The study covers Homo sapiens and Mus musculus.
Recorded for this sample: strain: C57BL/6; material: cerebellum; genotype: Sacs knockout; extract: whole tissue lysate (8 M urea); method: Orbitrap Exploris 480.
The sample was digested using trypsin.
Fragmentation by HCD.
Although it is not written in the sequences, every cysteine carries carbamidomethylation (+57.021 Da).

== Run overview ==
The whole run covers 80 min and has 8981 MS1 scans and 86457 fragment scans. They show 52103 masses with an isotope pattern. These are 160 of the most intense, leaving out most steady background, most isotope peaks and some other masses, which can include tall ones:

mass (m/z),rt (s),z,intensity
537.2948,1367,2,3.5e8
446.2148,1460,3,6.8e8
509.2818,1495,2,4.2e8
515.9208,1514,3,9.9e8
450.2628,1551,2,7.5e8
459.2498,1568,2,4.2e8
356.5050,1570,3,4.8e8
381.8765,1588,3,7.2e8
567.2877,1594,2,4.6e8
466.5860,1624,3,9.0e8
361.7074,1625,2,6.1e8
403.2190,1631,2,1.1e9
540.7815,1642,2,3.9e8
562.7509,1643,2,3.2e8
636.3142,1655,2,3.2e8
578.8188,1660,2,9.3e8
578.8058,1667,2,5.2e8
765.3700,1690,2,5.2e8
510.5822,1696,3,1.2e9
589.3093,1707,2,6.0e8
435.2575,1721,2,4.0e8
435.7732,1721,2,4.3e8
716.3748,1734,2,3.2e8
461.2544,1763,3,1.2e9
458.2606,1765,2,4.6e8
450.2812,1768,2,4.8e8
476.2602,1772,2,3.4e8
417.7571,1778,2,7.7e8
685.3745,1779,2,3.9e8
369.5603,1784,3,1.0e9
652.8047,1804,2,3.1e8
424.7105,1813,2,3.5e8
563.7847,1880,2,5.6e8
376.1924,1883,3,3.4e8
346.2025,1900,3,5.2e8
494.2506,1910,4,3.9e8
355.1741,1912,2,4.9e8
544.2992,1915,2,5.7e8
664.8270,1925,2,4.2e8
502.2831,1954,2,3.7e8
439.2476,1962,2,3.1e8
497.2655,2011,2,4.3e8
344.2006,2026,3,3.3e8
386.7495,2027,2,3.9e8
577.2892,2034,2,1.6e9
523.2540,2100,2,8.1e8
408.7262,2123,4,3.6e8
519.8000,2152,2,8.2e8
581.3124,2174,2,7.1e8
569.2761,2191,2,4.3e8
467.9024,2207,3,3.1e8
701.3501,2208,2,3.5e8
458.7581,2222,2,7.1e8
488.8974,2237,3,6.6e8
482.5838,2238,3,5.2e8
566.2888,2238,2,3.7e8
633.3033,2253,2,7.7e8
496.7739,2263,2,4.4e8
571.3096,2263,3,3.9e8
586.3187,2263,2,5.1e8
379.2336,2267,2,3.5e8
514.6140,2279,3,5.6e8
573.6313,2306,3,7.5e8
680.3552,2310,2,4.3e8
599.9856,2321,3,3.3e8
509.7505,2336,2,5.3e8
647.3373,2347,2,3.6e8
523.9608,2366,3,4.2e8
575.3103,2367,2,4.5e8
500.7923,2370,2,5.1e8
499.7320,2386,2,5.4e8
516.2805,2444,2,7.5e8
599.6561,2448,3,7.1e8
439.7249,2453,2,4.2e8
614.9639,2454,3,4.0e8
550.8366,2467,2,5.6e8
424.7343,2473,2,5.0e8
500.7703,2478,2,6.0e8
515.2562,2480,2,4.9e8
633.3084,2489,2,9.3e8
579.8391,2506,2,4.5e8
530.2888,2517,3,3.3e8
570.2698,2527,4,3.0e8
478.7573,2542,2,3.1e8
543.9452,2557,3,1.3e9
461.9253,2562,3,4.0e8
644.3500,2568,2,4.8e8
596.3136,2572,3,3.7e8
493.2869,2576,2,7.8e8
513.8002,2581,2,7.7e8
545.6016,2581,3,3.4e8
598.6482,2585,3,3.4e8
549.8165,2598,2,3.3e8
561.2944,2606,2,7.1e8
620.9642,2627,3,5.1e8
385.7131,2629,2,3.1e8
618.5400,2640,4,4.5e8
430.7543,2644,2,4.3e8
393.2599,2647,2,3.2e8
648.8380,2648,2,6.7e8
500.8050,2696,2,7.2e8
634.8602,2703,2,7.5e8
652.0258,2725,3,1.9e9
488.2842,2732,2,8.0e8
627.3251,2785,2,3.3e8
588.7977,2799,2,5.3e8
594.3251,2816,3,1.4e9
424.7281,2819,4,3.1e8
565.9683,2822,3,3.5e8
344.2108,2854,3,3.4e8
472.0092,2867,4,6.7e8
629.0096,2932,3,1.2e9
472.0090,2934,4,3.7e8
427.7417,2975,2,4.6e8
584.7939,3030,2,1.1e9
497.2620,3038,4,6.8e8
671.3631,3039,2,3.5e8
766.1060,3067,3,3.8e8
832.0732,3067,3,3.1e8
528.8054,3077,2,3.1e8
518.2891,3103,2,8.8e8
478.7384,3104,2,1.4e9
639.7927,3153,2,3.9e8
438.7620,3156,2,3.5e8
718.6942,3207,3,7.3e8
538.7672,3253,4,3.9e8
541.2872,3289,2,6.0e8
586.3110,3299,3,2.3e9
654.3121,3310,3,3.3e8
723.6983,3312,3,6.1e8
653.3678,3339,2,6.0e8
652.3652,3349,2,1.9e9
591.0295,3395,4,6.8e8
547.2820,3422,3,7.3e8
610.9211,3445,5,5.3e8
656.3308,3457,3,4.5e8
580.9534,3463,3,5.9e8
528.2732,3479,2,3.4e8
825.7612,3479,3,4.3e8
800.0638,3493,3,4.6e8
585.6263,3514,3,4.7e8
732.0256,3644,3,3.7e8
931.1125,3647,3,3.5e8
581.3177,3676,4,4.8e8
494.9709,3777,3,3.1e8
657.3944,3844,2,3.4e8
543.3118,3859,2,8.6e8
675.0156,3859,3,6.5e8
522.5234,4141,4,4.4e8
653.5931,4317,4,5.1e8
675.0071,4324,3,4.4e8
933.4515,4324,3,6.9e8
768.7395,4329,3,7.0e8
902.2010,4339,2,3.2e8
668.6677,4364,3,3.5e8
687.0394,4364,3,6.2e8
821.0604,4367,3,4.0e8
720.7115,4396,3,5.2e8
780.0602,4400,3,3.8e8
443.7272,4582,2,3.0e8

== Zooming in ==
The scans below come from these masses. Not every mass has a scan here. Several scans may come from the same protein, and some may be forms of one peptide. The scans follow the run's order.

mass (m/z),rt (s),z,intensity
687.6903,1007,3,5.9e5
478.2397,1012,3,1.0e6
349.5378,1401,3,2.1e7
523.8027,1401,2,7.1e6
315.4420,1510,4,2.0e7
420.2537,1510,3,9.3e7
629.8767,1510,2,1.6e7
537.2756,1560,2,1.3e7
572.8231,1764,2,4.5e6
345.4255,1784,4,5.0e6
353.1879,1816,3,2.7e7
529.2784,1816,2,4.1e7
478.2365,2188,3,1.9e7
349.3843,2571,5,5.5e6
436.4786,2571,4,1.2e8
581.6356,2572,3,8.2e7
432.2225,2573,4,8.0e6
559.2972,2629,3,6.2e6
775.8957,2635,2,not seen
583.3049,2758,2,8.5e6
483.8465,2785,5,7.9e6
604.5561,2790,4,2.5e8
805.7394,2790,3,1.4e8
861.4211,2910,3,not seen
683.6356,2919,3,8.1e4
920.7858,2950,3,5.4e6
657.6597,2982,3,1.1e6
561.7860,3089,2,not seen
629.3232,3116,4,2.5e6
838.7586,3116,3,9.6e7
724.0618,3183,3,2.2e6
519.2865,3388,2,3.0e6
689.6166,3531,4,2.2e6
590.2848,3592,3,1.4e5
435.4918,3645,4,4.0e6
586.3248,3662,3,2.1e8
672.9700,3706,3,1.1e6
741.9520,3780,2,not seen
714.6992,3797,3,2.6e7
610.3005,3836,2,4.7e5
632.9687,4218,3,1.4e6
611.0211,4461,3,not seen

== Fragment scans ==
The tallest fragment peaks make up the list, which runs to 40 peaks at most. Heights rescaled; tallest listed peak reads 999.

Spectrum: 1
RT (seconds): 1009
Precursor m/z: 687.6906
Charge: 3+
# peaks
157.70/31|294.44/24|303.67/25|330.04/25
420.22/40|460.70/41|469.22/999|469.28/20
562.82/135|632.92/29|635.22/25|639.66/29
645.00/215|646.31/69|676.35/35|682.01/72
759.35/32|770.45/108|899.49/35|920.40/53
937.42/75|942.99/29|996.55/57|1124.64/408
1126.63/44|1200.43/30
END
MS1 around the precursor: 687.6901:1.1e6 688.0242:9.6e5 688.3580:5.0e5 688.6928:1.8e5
Peak identities: 996.55 is y9, 1124.64 is y10 +K, 562.82 is y10++, 937.42 is b9, 920.40 is b9-NH3, 682.01 is precursor-NH3+++
Best candidate: ANFSVMGMVKSLTKSSM[Oxidation]VK
Conf.: 60%
Runners-up: something else (40%)

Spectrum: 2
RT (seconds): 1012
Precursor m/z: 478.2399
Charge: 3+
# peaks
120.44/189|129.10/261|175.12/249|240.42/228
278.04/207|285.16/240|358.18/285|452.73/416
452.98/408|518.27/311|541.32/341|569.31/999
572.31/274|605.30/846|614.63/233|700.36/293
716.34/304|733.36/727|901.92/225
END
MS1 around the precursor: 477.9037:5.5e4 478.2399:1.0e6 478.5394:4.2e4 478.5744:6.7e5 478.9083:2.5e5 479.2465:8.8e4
Peak identities: 175.12 is y1 +R, 518.27 is y4 +SQQ, 605.30 is y5 +S, 733.36 is y6 +Q, 285.16 is b2 +RQ, 569.31 is b5 +VQG, 700.36 is b6 +M, 358.18 is y6-H2O++, 541.32 is a5
Best candidate: RQVQGMQSSQQR
Conf.: 99%

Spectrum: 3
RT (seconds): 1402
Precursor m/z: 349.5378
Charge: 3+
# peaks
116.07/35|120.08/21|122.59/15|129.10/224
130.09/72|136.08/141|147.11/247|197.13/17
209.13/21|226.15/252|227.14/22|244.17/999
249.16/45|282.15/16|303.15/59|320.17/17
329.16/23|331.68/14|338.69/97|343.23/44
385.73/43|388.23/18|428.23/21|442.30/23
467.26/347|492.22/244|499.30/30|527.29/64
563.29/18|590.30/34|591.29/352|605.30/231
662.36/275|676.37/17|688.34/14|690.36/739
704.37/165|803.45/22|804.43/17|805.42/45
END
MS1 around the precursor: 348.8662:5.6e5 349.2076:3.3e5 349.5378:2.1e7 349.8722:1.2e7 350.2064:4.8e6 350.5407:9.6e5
Peak identities: 147.11 is y1 +K, 244.17 is y2 +P, 122.59 is y2++, 343.23 is y3 +V, 442.30 is y4 +V, 385.73 is y7++ +RGD, 467.26 is y8++ +Y, 605.30 is b5, 303.15 is b5++, 704.37 is b6 +V, 803.45 is b7 +V, 129.10 is y1-H2O, 130.09 is y1-NH3, 226.15 is y2-H2O, 227.14 is y2-NH3, 249.16 is a2, 676.37 is a6, 197.13 is int(VP), 320.17 is int(YR), 329.16 is int(RGD), 428.23 is int(RGDV), 492.22 is int(YRGD), 136.08 is immonium Y
Best candidate: LYRGDVVPK
Conf.: 99%

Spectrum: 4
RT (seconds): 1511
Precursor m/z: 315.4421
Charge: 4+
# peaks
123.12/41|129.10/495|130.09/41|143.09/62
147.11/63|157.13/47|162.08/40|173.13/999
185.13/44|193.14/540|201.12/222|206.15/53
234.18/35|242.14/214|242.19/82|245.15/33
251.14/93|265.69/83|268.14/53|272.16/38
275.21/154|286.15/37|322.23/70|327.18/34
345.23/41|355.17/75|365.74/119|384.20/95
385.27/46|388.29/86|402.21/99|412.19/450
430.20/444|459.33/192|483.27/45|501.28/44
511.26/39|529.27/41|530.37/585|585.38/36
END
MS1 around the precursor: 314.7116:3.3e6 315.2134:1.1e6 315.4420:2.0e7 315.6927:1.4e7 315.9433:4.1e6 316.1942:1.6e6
Peak identities: 147.11 is y1 +K, 275.21 is y2 +K, 388.29 is y3 +L, 459.33 is y4 +A, 530.37 is y5 +A, 265.69 is y5++, 322.23 is y6++ +L, 365.74 is y7++ +S, 286.15 is b2 +ER, 430.20 is b4 +SG, 529.27 is b5 +V, 129.10 is y1-H2O, 130.09 is y1-NH3, 268.14 is b2-H2O, 355.17 is b3-H2O, 412.19 is b4-H2O, 511.26 is b5-H2O, 402.21 is a4, 501.28 is a5, 157.13 is int(LA-CO), 173.13 is int(SL-CO), 185.13 is int(LA), 201.12 is int(SL), 242.19 is int(LK), 272.16 is int(SLA)
Best candidate: ERSGVSLAALKK
Conf.: 99%

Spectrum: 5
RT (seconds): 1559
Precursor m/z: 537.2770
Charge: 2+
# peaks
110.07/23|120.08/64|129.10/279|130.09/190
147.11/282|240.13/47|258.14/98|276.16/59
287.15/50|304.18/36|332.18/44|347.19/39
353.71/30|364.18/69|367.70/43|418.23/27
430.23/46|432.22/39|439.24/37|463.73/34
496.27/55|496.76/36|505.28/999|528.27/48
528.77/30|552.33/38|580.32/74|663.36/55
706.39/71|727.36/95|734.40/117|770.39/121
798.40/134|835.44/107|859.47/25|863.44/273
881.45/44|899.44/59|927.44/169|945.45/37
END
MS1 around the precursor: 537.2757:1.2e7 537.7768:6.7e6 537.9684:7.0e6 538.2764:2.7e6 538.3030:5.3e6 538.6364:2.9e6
Peak identities: 147.11 is y1 +K, 276.16 is y2 +E, 347.19 is y3 +A, 304.18 is b2 +FR, 580.32 is b4 +YL, 727.36 is b5 +M[Oxidation], 364.18 is b5++, 798.40 is b6 +A, 927.44 is b7 +E, 129.10 is y1-H2O, 130.09 is y1-NH3, 258.14 is y2-H2O, 287.15 is b2-NH3, 663.36 is b5-CH4SO, 734.40 is b6-CH4SO, 863.44 is b7-CH4SO, 439.24 is a3, 552.33 is a4, 899.44 is a7, 505.28 is precursor-CH4SO++, 528.27 is precursor-H2O++, 528.77 is precursor-NH3++, 120.08 is immonium F
Best candidate: FRYLM[Oxidation]AEK
Conf.: 99%

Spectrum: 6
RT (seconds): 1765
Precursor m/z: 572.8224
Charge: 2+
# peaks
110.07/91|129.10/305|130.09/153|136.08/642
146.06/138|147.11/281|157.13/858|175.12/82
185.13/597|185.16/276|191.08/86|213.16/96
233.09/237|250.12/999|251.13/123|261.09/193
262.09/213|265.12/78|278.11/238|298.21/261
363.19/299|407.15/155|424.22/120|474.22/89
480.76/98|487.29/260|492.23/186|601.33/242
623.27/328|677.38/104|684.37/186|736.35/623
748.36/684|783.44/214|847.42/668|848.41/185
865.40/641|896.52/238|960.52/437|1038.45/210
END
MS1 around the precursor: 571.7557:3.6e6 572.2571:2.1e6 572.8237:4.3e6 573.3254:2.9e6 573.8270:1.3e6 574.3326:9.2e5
Peak identities: 147.11 is y1 +K, 487.29 is y5, 601.33 is y6 +N, 748.36 is y7 +M[Oxidation], 424.22 is y8++ +V, 960.52 is y9 +L, 480.76 is y9++, 185.13 is b2 +AI, 298.21 is b3 +L, 129.10 is y1-H2O, 130.09 is y1-NH3, 684.37 is y7-CH4SO, 783.44 is y8-CH4SO, 896.52 is y9-CH4SO, 157.13 is a2
Best candidate: AILVM[Oxidation]NPATAK
Conf.: 99%
Apparently also in the isolation window: NYELMESEK (2+), giving 278.11 is b2, 363.19 is y3, 407.15 is b3, 492.23 is y4, 623.27 is y5, 736.35 is y6, 865.40 is y7

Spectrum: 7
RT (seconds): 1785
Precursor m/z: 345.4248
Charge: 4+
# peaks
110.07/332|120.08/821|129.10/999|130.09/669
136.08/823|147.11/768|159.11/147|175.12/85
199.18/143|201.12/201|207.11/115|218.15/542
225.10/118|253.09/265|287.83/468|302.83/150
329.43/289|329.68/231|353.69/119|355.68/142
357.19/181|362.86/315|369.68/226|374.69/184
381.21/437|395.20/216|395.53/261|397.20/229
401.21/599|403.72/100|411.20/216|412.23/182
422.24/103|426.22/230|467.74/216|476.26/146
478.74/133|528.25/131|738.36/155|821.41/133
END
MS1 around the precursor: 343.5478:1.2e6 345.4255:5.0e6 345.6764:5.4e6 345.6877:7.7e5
Peak identities: 147.11 is y1 +K, 218.15 is y2 +A, 381.21 is y3 +Y, 528.25 is y4 +M[Oxidation], 476.26 is b4, 738.36 is b6 +FD, 369.68 is b6++, 426.22 is b7++ +L, 129.10 is y1-H2O, 130.09 is y1-NH3, 201.12 is y2-NH3, 329.43 is precursor-CH4SO++++, 110.07 is immonium H, 120.08 is immonium F, 136.08 is immonium Y, 329.68 is precursor-CH4SO++++ isotope
Best candidate: LD[Dehydrated]HKFDLM[Oxidation]YAK
Conf.: 85%
Runners-up: something else (15%)

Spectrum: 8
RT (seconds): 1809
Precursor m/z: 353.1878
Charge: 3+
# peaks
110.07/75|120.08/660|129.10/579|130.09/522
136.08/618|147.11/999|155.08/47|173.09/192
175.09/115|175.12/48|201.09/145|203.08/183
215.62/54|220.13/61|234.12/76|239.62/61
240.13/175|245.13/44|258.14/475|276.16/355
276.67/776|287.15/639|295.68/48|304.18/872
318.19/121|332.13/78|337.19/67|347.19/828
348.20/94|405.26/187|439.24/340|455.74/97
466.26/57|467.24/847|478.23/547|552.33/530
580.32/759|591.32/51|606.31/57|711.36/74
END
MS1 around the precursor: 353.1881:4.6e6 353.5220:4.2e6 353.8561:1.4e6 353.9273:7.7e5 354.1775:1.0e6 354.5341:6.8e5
Against scan 5, the neutral mass is about 16.00 Da lighter. The peaks in common include scan 5's b2, b4, y1, y2 and y3. Moved by the same mass: that scan's b5 to 711.36.
Peak identities: 147.11 is y1 +K, 276.16 is y2 +E, 347.19 is y3 +A, 478.23 is y4 +M, 239.62 is y4++, 591.32 is y5 +L, 455.74 is y7++ +RY, 304.18 is b2 +FR, 467.24 is b3 +Y, 234.12 is b3++, 580.32 is b4 +L, 711.36 is b5 +M, 129.10 is y1-H2O, 130.09 is y1-NH3, 258.14 is y2-H2O, 287.15 is b2-NH3, 439.24 is a3, 552.33 is a4, 173.09 is int(AE-CO), 175.09 is int(MA-CO), 201.09 is int(AE), 203.08 is int(MA), 245.13 is int(LM), 332.13 is int(MAE), 120.08 is immonium F, 136.08 is immonium Y
Best candidate: FRYLMAEK
Conf.: 99%

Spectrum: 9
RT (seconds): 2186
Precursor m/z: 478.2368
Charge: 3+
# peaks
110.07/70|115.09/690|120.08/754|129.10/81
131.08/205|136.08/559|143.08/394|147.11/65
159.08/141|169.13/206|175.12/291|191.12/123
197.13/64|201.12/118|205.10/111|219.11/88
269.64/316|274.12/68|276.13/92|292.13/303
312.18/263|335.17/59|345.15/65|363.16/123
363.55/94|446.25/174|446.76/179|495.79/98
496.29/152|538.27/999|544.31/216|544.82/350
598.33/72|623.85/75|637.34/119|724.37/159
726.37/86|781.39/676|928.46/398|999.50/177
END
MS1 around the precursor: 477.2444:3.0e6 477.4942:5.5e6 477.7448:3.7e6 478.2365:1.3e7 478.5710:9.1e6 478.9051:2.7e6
Peak identities: 175.12 is y1 +R, 312.18 is y2 +H, 538.27 is y4 +PE, 269.64 is y4++, 637.34 is y5 +V, 724.37 is y6 +S, 781.39 is y7 +G, 928.46 is y8 +F, 999.50 is y9 +A, 143.08 is b2 +AA, 115.09 is a2, 131.08 is int(AS-CO), 159.08 is int(AS), 169.13 is int(VP-CO), 191.12 is int(FA-CO), 197.13 is int(VP), 205.10 is int(GF), 219.11 is int(FA), 274.12 is int(SGF-H2O), 276.13 is int(GFA), 292.13 is int(SGF), 110.07 is immonium H, 120.08 is immonium F
Best candidate: AASGFAFGSVPEHR
Conf.: 99%

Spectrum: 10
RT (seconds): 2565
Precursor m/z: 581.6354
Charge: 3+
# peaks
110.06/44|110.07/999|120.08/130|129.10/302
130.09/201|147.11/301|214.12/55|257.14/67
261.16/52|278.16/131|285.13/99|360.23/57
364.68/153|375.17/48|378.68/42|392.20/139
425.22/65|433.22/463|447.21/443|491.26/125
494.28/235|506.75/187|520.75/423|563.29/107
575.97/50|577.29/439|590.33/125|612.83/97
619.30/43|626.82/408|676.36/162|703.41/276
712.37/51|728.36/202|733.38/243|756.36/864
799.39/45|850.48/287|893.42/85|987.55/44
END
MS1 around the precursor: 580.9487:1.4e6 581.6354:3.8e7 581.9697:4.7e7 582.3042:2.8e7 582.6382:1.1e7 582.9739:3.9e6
Peak identities: 147.11 is y1 +K, 278.16 is y2 +M, 392.20 is y3 +N, 491.26 is y4 +V, 590.33 is y5 +V, 703.41 is y6 +L, 850.48 is y7 +F, 987.55 is y8 +H, 494.28 is y8++, 433.22 is b3 +FRE, 619.30 is b4 +W, 756.36 is b5 +H, 378.68 is b5++, 893.42 is b6 +H, 447.21 is b6++, 520.75 is b7++ +F, 577.29 is b8++ +L, 626.82 is b9++ +V, 676.36 is b10++ +V, 733.38 is b11++ +N, 129.10 is y1-H2O, 130.09 is y1-NH3, 375.17 is y3-NH3, 728.36 is a5, 214.12 is int(VN), 257.14 is int(HF-CO), 261.16 is int(FL), 285.13 is int(HF), 360.23 is int(FLV), 110.07 is immonium H, 120.08 is immonium F
Best candidate: FREWHHFLVVNMK
Conf.: 99%

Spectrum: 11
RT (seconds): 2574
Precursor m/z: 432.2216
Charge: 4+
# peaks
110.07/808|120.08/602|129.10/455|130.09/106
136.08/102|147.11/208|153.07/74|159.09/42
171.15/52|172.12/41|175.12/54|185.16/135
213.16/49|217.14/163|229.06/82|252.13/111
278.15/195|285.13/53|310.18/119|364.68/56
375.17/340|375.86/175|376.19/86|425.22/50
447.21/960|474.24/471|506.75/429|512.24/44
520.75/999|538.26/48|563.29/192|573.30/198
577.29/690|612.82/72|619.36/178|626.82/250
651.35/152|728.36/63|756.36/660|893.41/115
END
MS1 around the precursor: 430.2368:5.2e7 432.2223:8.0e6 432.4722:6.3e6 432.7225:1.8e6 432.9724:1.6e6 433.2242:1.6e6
Relative to scan 10, the neutral mass is about 17.03 Da lighter. The peaks in common include scan 10's b5, b6, b6++, b7++, b8++, b9++, y1 and y2. Shifted by that mass: scan 10's y3 to 375.17, y4 to 474.24, y5 to 573.30.
Peak identities: 147.11 is y1 +K, 278.15 is y2 +M, 375.17 is y3 +N[Ammonia-loss], 474.24 is y4 +V, 573.30 is y5 +V, 756.36 is b5, 893.41 is b6 +H, 447.21 is b6++, 520.75 is b7++ +F, 577.29 is b8++ +L, 626.82 is b9++ +V, 129.10 is y1-H2O, 130.09 is y1-NH3, 512.24 is b7-NH3++, 728.36 is a5, 185.16 is int(LV-CO), 213.16 is int(LV), 229.06 is int(N[Ammonia-loss]M), 285.13 is int(HF), 110.07 is immonium H, 120.08 is immonium F, 159.09 is immonium W
Best candidate: FREWHHFLVVN[Ammonia-loss]MK
Conf.: 75%
Runners-up: something else (25%)

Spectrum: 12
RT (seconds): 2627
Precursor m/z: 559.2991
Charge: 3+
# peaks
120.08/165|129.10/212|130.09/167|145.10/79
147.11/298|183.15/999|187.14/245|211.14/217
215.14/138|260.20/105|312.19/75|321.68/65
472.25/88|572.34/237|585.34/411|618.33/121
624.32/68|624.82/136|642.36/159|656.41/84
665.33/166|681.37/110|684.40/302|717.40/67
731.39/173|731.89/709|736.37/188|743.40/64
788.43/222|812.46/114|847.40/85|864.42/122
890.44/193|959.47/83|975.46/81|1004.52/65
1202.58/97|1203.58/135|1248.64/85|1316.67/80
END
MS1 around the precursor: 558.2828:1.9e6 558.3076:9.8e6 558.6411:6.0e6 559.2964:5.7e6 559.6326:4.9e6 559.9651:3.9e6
Peak identities: 642.36 is y5, 321.68 is y5++, 743.40 is y6 +T, 959.47 is y8 +TD, 618.33 is b6, 717.40 is b7 +V, 120.08 is immonium F
Best candidate: GRGFSIVTDTPELQR
Conf.: 90%

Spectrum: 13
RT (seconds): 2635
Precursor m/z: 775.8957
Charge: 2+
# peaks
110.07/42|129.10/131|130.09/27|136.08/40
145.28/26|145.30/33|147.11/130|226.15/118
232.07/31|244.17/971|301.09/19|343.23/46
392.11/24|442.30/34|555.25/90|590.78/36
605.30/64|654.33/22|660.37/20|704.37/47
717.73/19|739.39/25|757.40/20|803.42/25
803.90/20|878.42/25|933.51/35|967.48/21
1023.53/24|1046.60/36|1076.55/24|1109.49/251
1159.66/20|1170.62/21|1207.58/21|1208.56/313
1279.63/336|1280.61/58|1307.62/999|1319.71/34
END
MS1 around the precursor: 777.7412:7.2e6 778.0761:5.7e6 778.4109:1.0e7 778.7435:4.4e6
Against scan 3, this peptide measures about 504.19 Da heavier. Recurring here: that scan's y1, y2, y3 and y4. Moved by the same mass, divided by the ion's charge: that scan's b5 to 1109.49 (b9 here), b5++ to 555.25 (b9++ here), b6 to 1208.56 (b10 here), b7 to 1307.62 (b11 here).
Peak identities: 147.11 is y1 +K, 244.17 is y2 +P, 343.23 is y3 +V, 442.30 is y4 +V, 933.51 is y8, 1046.60 is y9 +L, 1319.71 is y11 +CL, 660.37 is y11++, 232.07 is b2 +AC, 392.11 is b3 +C, 1109.49 is b9, 555.25 is b9++, 1208.56 is b10 +V, 1307.62 is b11 +V, 129.10 is y1-H2O, 130.09 is y1-NH3, 226.15 is y2-H2O, 1279.63 is a11, 136.08 is immonium Y
Best candidate: ACCLLYRGDVVPK
Conf.: 99%

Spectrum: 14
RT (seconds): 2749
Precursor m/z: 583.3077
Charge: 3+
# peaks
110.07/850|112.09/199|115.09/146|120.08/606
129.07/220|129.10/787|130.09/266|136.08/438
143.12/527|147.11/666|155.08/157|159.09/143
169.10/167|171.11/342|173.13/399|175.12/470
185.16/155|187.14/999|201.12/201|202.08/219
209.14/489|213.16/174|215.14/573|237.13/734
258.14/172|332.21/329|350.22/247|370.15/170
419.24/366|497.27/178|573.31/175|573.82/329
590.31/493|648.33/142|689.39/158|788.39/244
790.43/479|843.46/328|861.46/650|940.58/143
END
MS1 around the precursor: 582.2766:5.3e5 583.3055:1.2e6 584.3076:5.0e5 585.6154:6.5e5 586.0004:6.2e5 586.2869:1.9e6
Peak identities: 147.11 is y1 +K, 590.31 is y5, 689.39 is y6 +V, 790.43 is y7 +T, 861.46 is y8 +A, 215.14 is b2 +TL, 788.39 is b8, 129.10 is y1-H2O, 130.09 is y1-NH3, 258.14 is y2-H2O, 843.46 is y8-H2O, 187.14 is a2
Best candidate: TLLGSSDNVATVSNIEK
Conf.: 90%

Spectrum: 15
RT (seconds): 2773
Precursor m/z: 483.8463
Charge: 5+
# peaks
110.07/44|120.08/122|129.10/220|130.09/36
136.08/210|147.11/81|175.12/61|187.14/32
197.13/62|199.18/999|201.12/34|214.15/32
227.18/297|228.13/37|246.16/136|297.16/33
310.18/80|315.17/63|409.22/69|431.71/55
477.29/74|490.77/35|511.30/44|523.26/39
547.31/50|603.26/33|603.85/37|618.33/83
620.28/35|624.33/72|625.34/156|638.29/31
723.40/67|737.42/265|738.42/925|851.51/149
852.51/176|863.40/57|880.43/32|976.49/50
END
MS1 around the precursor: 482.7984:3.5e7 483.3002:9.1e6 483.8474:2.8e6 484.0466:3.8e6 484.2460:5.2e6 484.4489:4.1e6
Peak identities: 175.12 is y1 +R, 246.16 is y2 +A, 409.22 is y3 +Y, 523.26 is y4 +N, 880.43 is b7, 620.28 is y5-NH3, 863.40 is b7-NH3, 431.71 is b7-H2O++, 976.49 is b8-NH3, 624.33 is b11-NH3++, 214.15 is a2, 110.07 is immonium H, 120.08 is immonium F, 136.08 is immonium Y
Best candidate: QLFHPEQLITGKEDAANNYAR
Conf.: 90%

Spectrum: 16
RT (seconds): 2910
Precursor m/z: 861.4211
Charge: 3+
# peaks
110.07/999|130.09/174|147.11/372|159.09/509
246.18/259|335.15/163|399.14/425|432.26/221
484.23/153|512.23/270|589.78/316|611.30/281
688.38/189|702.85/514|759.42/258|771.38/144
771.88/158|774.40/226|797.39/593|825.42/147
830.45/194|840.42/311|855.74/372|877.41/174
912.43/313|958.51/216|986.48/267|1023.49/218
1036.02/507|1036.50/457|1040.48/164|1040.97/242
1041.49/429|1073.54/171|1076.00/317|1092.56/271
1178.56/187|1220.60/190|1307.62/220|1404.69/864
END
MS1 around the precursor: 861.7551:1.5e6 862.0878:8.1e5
Peak identities: 147.11 is y1 +K, 246.18 is y2 +V, 432.26 is y3 +W, 688.38 is y6 +GQA, 759.42 is y7 +A, 830.45 is y8 +A, 958.51 is y9 +Q, 1073.54 is y10 +D, 1220.60 is y11 +F, 1404.69 is y13 +PS, 702.85 is y13++, 771.38 is y14++ +H, 986.48 is y18++, 1036.02 is y19++ +V, 1092.56 is y20++ +I, 774.40 is y21+++ +H, 399.14 is b3 +M[Oxidation]NH, 512.23 is b4 +I, 611.30 is b5 +V, 825.42 is b7 +TL, 1041.49 is b9 +SE, 1178.56 is b10 +H, 589.78 is b10++, 912.43 is b16++, 1040.48 is b19++ +AGQ, 1076.00 is b20++ +A, 130.09 is y1-NH3, 335.15 is b3-CH4SO, 1023.49 is b9-H2O, 484.23 is a4, 855.74 is precursor-NH3+++, 110.07 is immonium H, 159.09 is immonium W, 771.88 is y14++ isotope
Best candidate: M[Oxidation]NHIVTLSEHPSFDQAAGQAWVK
Conf.: 99%

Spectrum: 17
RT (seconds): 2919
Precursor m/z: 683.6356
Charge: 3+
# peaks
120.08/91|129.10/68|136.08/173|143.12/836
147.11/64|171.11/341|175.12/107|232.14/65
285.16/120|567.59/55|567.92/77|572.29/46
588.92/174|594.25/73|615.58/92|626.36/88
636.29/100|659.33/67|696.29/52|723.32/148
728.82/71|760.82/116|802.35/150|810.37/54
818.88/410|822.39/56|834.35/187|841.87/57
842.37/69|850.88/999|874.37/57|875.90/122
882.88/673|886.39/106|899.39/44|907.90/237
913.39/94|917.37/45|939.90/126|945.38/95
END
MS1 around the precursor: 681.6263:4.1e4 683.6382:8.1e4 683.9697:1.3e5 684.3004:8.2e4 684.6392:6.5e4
Peak identities: 175.12 is y1 +R, 636.29 is y4 +QM[Oxidation]W, 723.32 is y5 +S, 886.39 is y6 +Y, 696.29 is y10++, 760.82 is y11++ +E, 834.35 is y12++ +F, 882.88 is y13++ +P, 588.92 is y13+++, 939.90 is y14++ +N, 171.11 is b2 +GL, 285.16 is b3 +N, 572.29 is y4-CH4SO, 659.33 is y5-CH4SO, 822.39 is y6-CH4SO, 728.82 is y11-CH4SO++, 802.35 is y12-CH4SO++, 850.88 is y13-CH4SO++, 874.37 is y13-NH3++, 907.90 is y14-CH4SO++, 143.12 is a2, 120.08 is immonium F, 136.08 is immonium Y
Best candidate: GLNPFERDSM[Oxidation]YSQM[Oxidation]WR
Conf.: 99%

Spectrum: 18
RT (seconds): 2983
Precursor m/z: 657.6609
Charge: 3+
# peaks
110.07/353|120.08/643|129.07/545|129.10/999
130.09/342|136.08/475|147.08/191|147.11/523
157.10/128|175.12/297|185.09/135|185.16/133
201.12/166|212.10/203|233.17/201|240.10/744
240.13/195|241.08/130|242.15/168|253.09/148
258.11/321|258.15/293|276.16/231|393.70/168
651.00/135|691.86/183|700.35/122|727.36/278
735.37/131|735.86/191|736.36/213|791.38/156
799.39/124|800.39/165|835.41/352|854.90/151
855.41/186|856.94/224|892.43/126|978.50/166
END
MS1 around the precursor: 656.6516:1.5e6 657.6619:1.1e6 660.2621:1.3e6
Peak identities: 147.11 is y1 +K, 276.16 is y2 +E, 727.36 is b14++, 129.10 is y1-H2O, 130.09 is y1-NH3, 258.15 is y2-H2O, 791.38 is y7-H2O, 855.41 is y16-H2O++, 120.08 is immonium F, 136.08 is immonium Y
Best candidate: KDTSITQGPSFAYGELEK
Conf.: 60%
Runners-up: something else (40%)

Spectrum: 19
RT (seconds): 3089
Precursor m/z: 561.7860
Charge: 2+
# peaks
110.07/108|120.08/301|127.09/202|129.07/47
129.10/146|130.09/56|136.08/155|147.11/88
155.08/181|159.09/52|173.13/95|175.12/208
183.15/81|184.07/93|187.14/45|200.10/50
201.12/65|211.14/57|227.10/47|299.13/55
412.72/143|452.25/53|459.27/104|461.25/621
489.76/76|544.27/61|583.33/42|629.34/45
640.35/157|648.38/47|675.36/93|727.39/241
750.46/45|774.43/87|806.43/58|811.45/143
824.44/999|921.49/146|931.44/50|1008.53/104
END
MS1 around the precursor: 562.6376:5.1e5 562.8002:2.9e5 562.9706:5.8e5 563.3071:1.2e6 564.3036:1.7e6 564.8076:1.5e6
Peak identities: 175.12 is y1 +R, 583.33 is y5, 640.35 is y6 +G, 727.39 is y7 +S, 824.44 is y8 +P, 412.72 is y8++, 921.49 is y9 +P, 461.25 is y9++, 489.76 is y10++ +G, 299.13 is b4, 806.43 is y8-H2O, 452.25 is y9-H2O++, 184.07 is b3-H2O, 127.09 is int(GP-CO), 155.08 is int(GP), 110.07 is immonium H
Best candidate: GSGPPSGTGLHR
Conf.: 99%

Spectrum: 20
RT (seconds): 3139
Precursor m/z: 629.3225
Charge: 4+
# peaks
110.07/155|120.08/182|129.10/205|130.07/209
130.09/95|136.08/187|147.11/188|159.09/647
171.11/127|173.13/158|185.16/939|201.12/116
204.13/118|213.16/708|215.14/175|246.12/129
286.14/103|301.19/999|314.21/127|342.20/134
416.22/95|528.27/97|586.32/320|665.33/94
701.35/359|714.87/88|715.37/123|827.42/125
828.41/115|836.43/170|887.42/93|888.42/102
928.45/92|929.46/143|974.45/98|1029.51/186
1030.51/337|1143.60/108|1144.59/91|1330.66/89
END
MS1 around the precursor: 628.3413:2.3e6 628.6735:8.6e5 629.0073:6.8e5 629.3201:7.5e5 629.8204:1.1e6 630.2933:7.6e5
Peak identities: 147.11 is y1 +K, 204.13 is y2 +G, 301.19 is y3 +P, 416.22 is y4 +D, 586.32 is y6 +GL, 701.35 is y7 +D, 887.42 is y8 +W, 974.45 is y9 +S, 888.42 is y16++, 213.16 is b2 +VL, 314.21 is b3 +T, 129.10 is y1-H2O, 130.09 is y1-NH3, 185.16 is a2, 171.11 is int(GL), 173.13 is int(SI-CO), 201.12 is int(SI), 215.14 is int(LT), 286.14 is int(DGL), 159.09 is immonium W
Best candidate: VLTPTQVM[Oxidation]NRPSSISWDGLDPGK
Conf.: 99%

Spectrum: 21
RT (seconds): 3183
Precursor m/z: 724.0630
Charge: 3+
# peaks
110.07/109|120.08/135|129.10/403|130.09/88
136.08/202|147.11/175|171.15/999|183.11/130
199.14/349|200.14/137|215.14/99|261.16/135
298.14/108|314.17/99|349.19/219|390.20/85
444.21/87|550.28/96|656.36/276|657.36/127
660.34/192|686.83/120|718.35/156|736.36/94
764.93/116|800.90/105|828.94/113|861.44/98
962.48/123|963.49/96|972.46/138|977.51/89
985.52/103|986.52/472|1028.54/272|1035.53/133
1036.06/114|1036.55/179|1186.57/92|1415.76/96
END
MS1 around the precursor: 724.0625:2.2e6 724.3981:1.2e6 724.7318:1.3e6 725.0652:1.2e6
Peak identities: 147.11 is y1 +K, 349.19 is y2 +W[Oxidation], 660.34 is y5 +PVD, 1028.54 is y9, 1415.76 is y13, 764.93 is y14++ +L, 986.52 is y18++, 1036.06 is y19++ +V, 199.14 is b2 +VV, 314.17 is b3 +D, 129.10 is y1-H2O, 130.09 is y1-NH3, 977.51 is y18-H2O++, 171.15 is a2, 215.14 is int(LT), 444.21 is int(DSLQ)
Best candidate: VVDSLQLTGTKPVATPVDW[Oxidation]K
Conf.: 75%
Runners-up: something else (25%)

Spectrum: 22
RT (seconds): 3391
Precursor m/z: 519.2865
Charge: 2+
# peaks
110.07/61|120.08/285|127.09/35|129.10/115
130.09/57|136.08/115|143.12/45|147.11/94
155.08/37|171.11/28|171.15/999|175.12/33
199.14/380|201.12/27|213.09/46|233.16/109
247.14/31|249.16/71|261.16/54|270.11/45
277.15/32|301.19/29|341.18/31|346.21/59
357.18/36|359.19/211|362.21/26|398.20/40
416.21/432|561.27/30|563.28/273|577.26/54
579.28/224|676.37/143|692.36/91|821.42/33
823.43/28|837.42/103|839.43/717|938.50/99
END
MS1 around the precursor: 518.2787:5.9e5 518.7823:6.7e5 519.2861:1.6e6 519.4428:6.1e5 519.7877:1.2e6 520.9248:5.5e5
Peak identities: none made
Best candidate: unidentified

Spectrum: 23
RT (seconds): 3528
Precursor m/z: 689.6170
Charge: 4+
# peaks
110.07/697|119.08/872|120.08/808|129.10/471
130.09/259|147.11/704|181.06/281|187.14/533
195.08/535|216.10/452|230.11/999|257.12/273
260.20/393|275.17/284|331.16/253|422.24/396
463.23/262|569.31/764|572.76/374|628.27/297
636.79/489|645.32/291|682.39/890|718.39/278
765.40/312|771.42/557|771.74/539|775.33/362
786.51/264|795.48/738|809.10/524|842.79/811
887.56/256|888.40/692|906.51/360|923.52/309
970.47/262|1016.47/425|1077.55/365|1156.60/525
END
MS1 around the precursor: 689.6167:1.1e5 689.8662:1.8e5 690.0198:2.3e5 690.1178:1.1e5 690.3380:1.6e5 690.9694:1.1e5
Peak identities: 147.11 is y1 +K, 260.20 is y2 +L, 187.14 is y3++ +I, 786.51 is y7, 887.56 is y8 +T, 1156.60 is y20++, 809.10 is y21+++ +L, 842.79 is y22+++ +T, 230.11 is b2 +TQ, 331.16 is b3 +T, 129.10 is y1-H2O, 130.09 is y1-NH3, 110.07 is immonium H
Best candidate: TQTLCTESVQRNELAHTLSNVILK
Conf.: 90%

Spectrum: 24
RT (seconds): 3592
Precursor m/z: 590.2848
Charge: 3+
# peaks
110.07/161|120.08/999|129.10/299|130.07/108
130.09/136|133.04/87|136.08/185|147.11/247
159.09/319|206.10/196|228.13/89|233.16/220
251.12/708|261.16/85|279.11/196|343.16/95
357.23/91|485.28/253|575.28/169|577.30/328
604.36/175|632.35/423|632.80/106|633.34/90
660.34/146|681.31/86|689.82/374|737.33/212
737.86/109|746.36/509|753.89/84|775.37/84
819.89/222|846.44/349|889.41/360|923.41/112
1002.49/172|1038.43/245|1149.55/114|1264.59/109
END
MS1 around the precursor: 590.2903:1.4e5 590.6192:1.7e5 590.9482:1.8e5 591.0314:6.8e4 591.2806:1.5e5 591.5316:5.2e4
Peak identities: 147.11 is y1 +K, 577.30 is y5, 737.33 is y6 +C, 923.41 is y7 +W, 1038.43 is y8 +D, 357.23 is b3 +RSI, 485.28 is b4 +Q, 632.35 is b5 +F, 846.44 is b7 +VD, 129.10 is y1-H2O, 130.09 is y1-NH3, 120.08 is immonium F, 133.04 is immonium C(cam), 159.09 is immonium W
Best candidate: RSIQFVDWCPT[Formyl]GFK
Conf.: 85%
Runners-up: something else (15%)

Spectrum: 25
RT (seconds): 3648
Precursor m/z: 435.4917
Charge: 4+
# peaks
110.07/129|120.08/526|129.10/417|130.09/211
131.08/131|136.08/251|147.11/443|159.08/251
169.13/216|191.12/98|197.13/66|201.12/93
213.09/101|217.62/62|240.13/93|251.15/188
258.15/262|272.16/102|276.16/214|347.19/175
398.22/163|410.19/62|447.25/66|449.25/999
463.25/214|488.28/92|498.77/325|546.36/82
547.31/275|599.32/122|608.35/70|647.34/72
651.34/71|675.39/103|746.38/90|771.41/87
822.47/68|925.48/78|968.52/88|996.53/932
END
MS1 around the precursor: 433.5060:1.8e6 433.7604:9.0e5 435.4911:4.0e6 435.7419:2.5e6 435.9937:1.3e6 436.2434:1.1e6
Peak identities: 147.11 is y1 +K, 276.16 is y2 +E, 347.19 is y3 +A, 217.62 is y4++ +S, 547.31 is y5 +I, 251.15 is b2 +IH, 398.22 is b3 +F, 608.35 is b5 +PL, 925.48 is b8 +AT[Dehydrated]Y, 463.25 is b8++, 996.53 is b9 +A, 498.77 is b9++, 129.10 is y1-H2O, 130.09 is y1-NH3, 258.15 is y2-H2O, 131.08 is int(SA-CO), 159.08 is int(SA), 169.13 is int(PV-CO), 197.13 is int(PV), 201.12 is int(IS), 272.16 is int(ISA), 599.32 is int(PLAT[Dehydrated]YA), 110.07 is immonium H, 120.08 is immonium F, 136.08 is immonium Y
Best candidate: IHFPLAT[Dehydrated]YAPVISAEK
Conf.: 85%
Runners-up: something else (15%)

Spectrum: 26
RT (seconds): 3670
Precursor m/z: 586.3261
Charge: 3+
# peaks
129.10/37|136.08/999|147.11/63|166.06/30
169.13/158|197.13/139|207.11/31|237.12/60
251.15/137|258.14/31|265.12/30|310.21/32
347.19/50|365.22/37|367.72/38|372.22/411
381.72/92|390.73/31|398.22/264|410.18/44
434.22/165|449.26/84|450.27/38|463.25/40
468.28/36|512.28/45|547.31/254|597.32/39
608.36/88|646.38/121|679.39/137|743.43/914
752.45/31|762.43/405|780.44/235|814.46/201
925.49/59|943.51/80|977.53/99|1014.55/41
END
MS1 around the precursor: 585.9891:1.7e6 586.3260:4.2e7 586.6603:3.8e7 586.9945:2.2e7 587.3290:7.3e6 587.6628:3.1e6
Relative to scan 25, the neutral mass is about 18.02 Da heavier. Shared peaks include that scan's b2, b3, b5, y1, y3 and y5. Moved by the same mass: scan 25's b8 to 943.51, b9 to 1014.55.
Peak identities: 147.11 is y1 +K, 347.19 is y3 +AE, 434.22 is y4 +S, 547.31 is y5 +I, 646.38 is y6 +V, 743.43 is y7 +P, 372.22 is y7++, 814.46 is y8 +A, 977.53 is y9 +Y, 251.15 is b2 +IH, 398.22 is b3 +F, 608.36 is b5 +PL, 679.39 is b6 +A, 780.44 is b7 +T, 390.73 is b7++, 943.51 is b8 +Y, 1014.55 is b9 +A, 129.10 is y1-H2O, 258.14 is y2-H2O, 762.43 is b7-H2O, 381.72 is b7-H2O++, 925.49 is b8-H2O, 463.25 is b8-H2O++, 752.45 is a7, 169.13 is int(PV-CO), 197.13 is int(PV), 237.12 is int(TY-CO), 265.12 is int(TY), 310.21 is int(PVI), 468.28 is int(PVISA), 597.32 is int(PVISAE), 136.08 is immonium Y
Best candidate: IHFPLATYAPVISAEK
Conf.: 99%

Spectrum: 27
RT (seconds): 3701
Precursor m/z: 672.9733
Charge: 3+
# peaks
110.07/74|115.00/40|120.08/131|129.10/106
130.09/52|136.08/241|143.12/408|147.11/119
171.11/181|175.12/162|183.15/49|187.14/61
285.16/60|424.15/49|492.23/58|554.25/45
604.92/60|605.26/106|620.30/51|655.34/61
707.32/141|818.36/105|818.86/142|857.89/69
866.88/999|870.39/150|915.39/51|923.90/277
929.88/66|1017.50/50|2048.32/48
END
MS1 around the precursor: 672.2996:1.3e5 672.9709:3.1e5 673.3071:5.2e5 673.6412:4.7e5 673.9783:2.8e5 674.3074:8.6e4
Compared with scan 17, this peptide measures about 31.99 Da lighter. The peaks in common include scan 17's b2, b3 and y1. Moved by the same mass, divided by the ion's charge: that scan's y12++ to 818.36, y13++ to 866.88, y14++ to 923.90.
Peak identities: 175.12 is y1 +R, 492.23 is y3 +MW, 620.30 is y4 +Q, 707.32 is y5 +S, 870.39 is y6 +Y, 818.36 is y12++, 866.88 is y13++ +P, 923.90 is y14++ +N, 171.11 is b2 +GL, 285.16 is b3 +N, 857.89 is y13-H2O++, 915.39 is y14-NH3++, 143.12 is a2, 120.08 is immonium F, 136.08 is immonium Y, 818.86 is y12++ isotope
Best candidate: GLNPFERDSMYSQMWR
Conf.: 99%

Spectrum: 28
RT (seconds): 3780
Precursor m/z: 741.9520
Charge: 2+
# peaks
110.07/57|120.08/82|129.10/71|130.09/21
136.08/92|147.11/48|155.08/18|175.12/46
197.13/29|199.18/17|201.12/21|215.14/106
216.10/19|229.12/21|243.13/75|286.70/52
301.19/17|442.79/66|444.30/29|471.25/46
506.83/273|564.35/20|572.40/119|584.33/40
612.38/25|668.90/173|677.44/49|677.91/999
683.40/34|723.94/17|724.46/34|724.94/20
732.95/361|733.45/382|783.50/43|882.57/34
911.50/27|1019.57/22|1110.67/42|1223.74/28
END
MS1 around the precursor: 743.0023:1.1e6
Peak identities: 147.11 is y1 +K, 572.40 is y4 +RIR, 506.83 is y8++, 564.35 is y9++ +D, 677.44 is y11++ +II, 243.13 is b2 +EI, 471.25 is b4 +ID, 584.33 is b5 +L, 683.40 is b6 +V, 911.50 is b8 +LD, 668.90 is b11++ +RIR, 129.10 is y1-H2O, 130.09 is y1-NH3, 783.50 is y6-NH3, 882.57 is y7-NH3, 1110.67 is y9-NH3, 1223.74 is y10-NH3, 612.38 is y10-NH3++, 215.14 is a2, 732.95 is precursor-H2O++, 733.45 is precursor-NH3++, 201.12 is int(ID-CO), 229.12 is int(ID)
Best candidate: EIIDLVLDRIRK
Conf.: 99%

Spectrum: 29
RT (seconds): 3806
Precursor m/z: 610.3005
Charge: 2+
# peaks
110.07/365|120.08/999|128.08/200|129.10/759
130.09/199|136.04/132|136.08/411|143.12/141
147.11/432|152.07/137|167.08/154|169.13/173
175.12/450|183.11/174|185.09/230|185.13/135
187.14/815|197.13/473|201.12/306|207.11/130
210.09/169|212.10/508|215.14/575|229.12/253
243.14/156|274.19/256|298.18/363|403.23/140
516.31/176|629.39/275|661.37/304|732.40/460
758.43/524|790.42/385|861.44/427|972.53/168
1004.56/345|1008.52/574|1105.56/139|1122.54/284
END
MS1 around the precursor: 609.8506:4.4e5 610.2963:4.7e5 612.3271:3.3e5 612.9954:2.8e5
Peak identities: 175.12 is y1 +R, 661.37 is y6, 732.40 is y7 +A, 861.44 is y8 +E, 1008.52 is y9 +F, 1122.54 is y10 +N, 212.10 is b2 +PN, 120.08 is immonium F
Best candidate: PNFEANTTIGR
Conf.: 90%

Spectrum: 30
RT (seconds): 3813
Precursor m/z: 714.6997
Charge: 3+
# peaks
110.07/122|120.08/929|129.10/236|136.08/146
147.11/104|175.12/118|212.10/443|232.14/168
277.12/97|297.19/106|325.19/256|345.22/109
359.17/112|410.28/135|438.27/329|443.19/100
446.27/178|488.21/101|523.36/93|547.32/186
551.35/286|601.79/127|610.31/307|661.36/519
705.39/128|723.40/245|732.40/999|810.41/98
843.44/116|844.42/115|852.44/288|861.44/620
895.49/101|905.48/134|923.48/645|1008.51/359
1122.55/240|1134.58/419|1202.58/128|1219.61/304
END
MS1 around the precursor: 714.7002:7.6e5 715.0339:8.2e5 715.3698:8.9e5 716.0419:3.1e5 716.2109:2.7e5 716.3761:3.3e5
Against scan 29, this peptide measures about 922.49 Da heavier. Shared peaks include that scan's y1, y6, y7, y8, y9 and y10. Shifted by that mass: scan 29's b2 to 1134.58 (b12 here).
Peak identities: 175.12 is y1 +R, 232.14 is y2 +G, 345.22 is y3 +I, 446.27 is y4 +T, 547.32 is y5 +T, 661.36 is y6 +N, 732.40 is y7 +A, 861.44 is y8 +E, 1008.51 is y9 +F, 1122.55 is y10 +N, 1219.61 is y11 +P, 610.31 is y11++, 212.10 is b3 +PGG, 325.19 is b4 +L, 438.27 is b5 +L, 551.35 is b6 +L, 723.40 is b8 +GD, 852.44 is b9 +E, 923.48 is b10 +A, 1134.58 is b12 +PN, 843.44 is y8-H2O, 844.42 is y8-NH3, 1202.58 is y11-NH3, 601.79 is y11-NH3++, 705.39 is b8-H2O, 905.48 is b10-H2O, 297.19 is a4, 410.28 is a5, 523.36 is a6, 895.49 is a10, 277.12 is int(FE), 359.17 is int(PNF), 488.21 is int(PNFE), 120.08 is immonium F
Best candidate: PGGLLLGDEAPNFEANTTIGR
Conf.: 99%

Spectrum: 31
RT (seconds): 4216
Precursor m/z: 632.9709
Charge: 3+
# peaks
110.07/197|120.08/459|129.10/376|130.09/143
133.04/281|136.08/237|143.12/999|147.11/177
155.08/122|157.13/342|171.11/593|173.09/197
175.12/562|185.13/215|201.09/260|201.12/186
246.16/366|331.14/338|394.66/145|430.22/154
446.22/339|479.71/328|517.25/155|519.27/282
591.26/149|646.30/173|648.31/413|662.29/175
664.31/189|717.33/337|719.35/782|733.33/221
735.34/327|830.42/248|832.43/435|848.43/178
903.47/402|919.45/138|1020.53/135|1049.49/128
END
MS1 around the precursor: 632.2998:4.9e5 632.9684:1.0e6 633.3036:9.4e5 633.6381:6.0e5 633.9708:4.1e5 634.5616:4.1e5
Peak identities: 175.12 is y1 +R, 246.16 is y2 +A, 664.31 is y5 +EAW[Dioxidation], 735.34 is y6 +A, 848.43 is y7 +I, 919.45 is y8 +A, 1020.53 is y9 +T, 171.11 is b2 +AV, 331.14 is b3 +C, 662.29 is b6 +MLS, 1049.49 is b10, 446.22 is y3-H2O, 517.25 is y4-H2O, 646.30 is y5-H2O, 717.33 is y6-H2O, 830.42 is y7-H2O, 143.12 is a2, 155.08 is int(TA-H2O), 157.13 is int(AI-CO), 173.09 is int(TA), 185.13 is int(AI), 201.09 is int(AE), 201.12 is int(LS), 133.04 is immonium C(cam)
Best candidate: AVCMLSNTTAIAEAW[Dioxidation]AR
Conf.: 85%
Runners-up: something else (15%)

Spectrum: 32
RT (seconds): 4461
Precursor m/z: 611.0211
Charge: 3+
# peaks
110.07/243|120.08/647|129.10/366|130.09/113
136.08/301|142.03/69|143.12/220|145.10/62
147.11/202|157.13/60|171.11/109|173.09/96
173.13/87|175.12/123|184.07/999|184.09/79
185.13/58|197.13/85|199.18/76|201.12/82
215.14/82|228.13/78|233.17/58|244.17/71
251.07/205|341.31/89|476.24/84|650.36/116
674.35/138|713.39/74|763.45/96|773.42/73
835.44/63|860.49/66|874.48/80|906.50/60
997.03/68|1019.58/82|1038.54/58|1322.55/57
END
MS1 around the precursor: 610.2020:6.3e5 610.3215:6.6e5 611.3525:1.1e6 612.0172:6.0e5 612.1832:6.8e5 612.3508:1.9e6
Peak identities: none made
Best candidate: not identified

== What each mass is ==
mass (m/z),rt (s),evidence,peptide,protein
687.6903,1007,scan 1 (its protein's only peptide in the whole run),ANFSVMGMVKSLTKSSM[Oxidation]VK (uncertain),"Wfs1, if the peptide is right (rests on one peptide)"
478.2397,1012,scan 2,RQVQGMQSSQQR,Atp6v1g2
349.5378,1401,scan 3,LYRGDVVPK,Tuba1b (or a close relative)
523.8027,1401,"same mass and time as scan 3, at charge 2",LYRGDVVPK,Tuba1b (or a close relative)
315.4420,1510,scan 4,ERSGVSLAALKK,H1-2 (or a close relative)
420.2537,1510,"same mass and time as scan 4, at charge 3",ERSGVSLAALKK,H1-2 (or a close relative)
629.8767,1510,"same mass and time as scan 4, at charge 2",ERSGVSLAALKK,H1-2 (or a close relative)
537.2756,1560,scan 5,FRYLM[Oxidation]AEK,Ldhb
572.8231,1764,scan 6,AILVM[Oxidation]NPATAK,Grid2
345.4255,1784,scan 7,LD[Dehydrated]HKFDLM[Oxidation]YAK,Tuba1b (or a close relative)
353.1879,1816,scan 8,FRYLMAEK,Ldhb
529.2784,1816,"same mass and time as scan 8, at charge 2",FRYLMAEK,Ldhb
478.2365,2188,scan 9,AASGFAFGSVPEHR,Grid2
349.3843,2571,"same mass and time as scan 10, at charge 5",FREWHHFLVVNMK,Pebp1
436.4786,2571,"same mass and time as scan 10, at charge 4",FREWHHFLVVNMK,Pebp1
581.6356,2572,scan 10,FREWHHFLVVNMK,Pebp1
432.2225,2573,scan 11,FREWHHFLVVN[Ammonia-loss]MK (uncertain),"Pebp1, if the peptide is right"
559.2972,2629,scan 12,GRGFSIVTDTPELQR,Nebl
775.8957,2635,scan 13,ACCLLYRGDVVPK,Tuba1b (or a close relative)
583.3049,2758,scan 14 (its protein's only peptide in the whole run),TLLGSSDNVATVSNIEK,Fam169a (rests on one peptide)
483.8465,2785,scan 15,QLFHPEQLITGKEDAANNYAR,Tuba1b (or a close relative)
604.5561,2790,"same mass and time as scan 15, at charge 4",QLFHPEQLITGKEDAANNYAR,Tuba1b (or a close relative)
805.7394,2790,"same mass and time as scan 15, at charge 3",QLFHPEQLITGKEDAANNYAR,Tuba1b (or a close relative)
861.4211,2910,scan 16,M[Oxidation]NHIVTLSEHPSFDQAAGQAWVK,Sphkap
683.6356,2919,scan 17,GLNPFERDSM[Oxidation]YSQM[Oxidation]WR,Grid2
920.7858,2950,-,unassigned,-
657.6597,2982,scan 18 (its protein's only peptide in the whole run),KDTSITQGPSFAYGELEK (uncertain),"MYH11 (or a close relative), if the peptide is right (rests on one peptide)"
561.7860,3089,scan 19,GSGPPSGTGLHR,Pebp1
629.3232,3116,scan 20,VLTPTQVM[Oxidation]NRPSSISWDGLDPGK,Pebp1
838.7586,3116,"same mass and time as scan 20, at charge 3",VLTPTQVM[Oxidation]NRPSSISWDGLDPGK,Pebp1
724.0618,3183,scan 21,VVDSLQLTGTKPVATPVDW[Oxidation]K (uncertain),"Prdx6, if the peptide is right"
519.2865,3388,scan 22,unassigned,-
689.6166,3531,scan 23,TQTLCTESVQRNELAHTLSNVILK,Sphkap
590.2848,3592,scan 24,RSIQFVDWCPT[Formyl]GFK,Tuba1b (or a close relative)
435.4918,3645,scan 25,IHFPLAT[Dehydrated]YAPVISAEK,Tuba1b (or a close relative)
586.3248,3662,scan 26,IHFPLATYAPVISAEK,Tuba1b (or a close relative)
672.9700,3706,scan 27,GLNPFERDSMYSQMWR,Grid2
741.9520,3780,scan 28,EIIDLVLDRIRK,Tuba1b (or a close relative)
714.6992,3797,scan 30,PGGLLLGDEAPNFEANTTIGR,Prdx6
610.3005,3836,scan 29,PNFEANTTIGR,Prdx6
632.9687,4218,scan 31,AVCMLSNTTAIAEAW[Dioxidation]AR,Tuba1b (or a close relative)
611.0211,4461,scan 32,unassigned,-

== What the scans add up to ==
- Scans 3, 7, 13, 15, 24, 25, 26, 28 and 31: 8 peptides of Tubulin alpha-1B chain (Tuba1b, P05213). These scans cover residues 85-105, 113-124, 265-280, 314-326, 339-352 and 374-401 of its 451 residues. Each could also come from a close relative.
- Scans 6, 9, 17 and 27: 3 peptides of Glutamate receptor ionotropic, delta-2 (Grid2, Q61625). These scans cover residues 230-240, 695-710 and 948-961 of its 1007 residues.
- Scans 10, 19 and 20: 3 peptides of Phosphatidylethanolamine-binding protein 1 (Pebp1, P70296). These scans cover residues 40-62, 81-93 and 108-119 of its 187 residues. Scan 11 may belong here too.
- Scans 16 and 23: 2 peptides of A-kinase anchor protein SPHKAP (Sphkap, Q6NSW3). These scans cover residues 654-677 and 724-746 of its 1687 residues.
- Scans 29 and 30: 2 peptides of Peroxiredoxin-6 (Prdx6, O08709). These scans cover residues 2-22 of its 224 residues. Scan 21 may belong here too.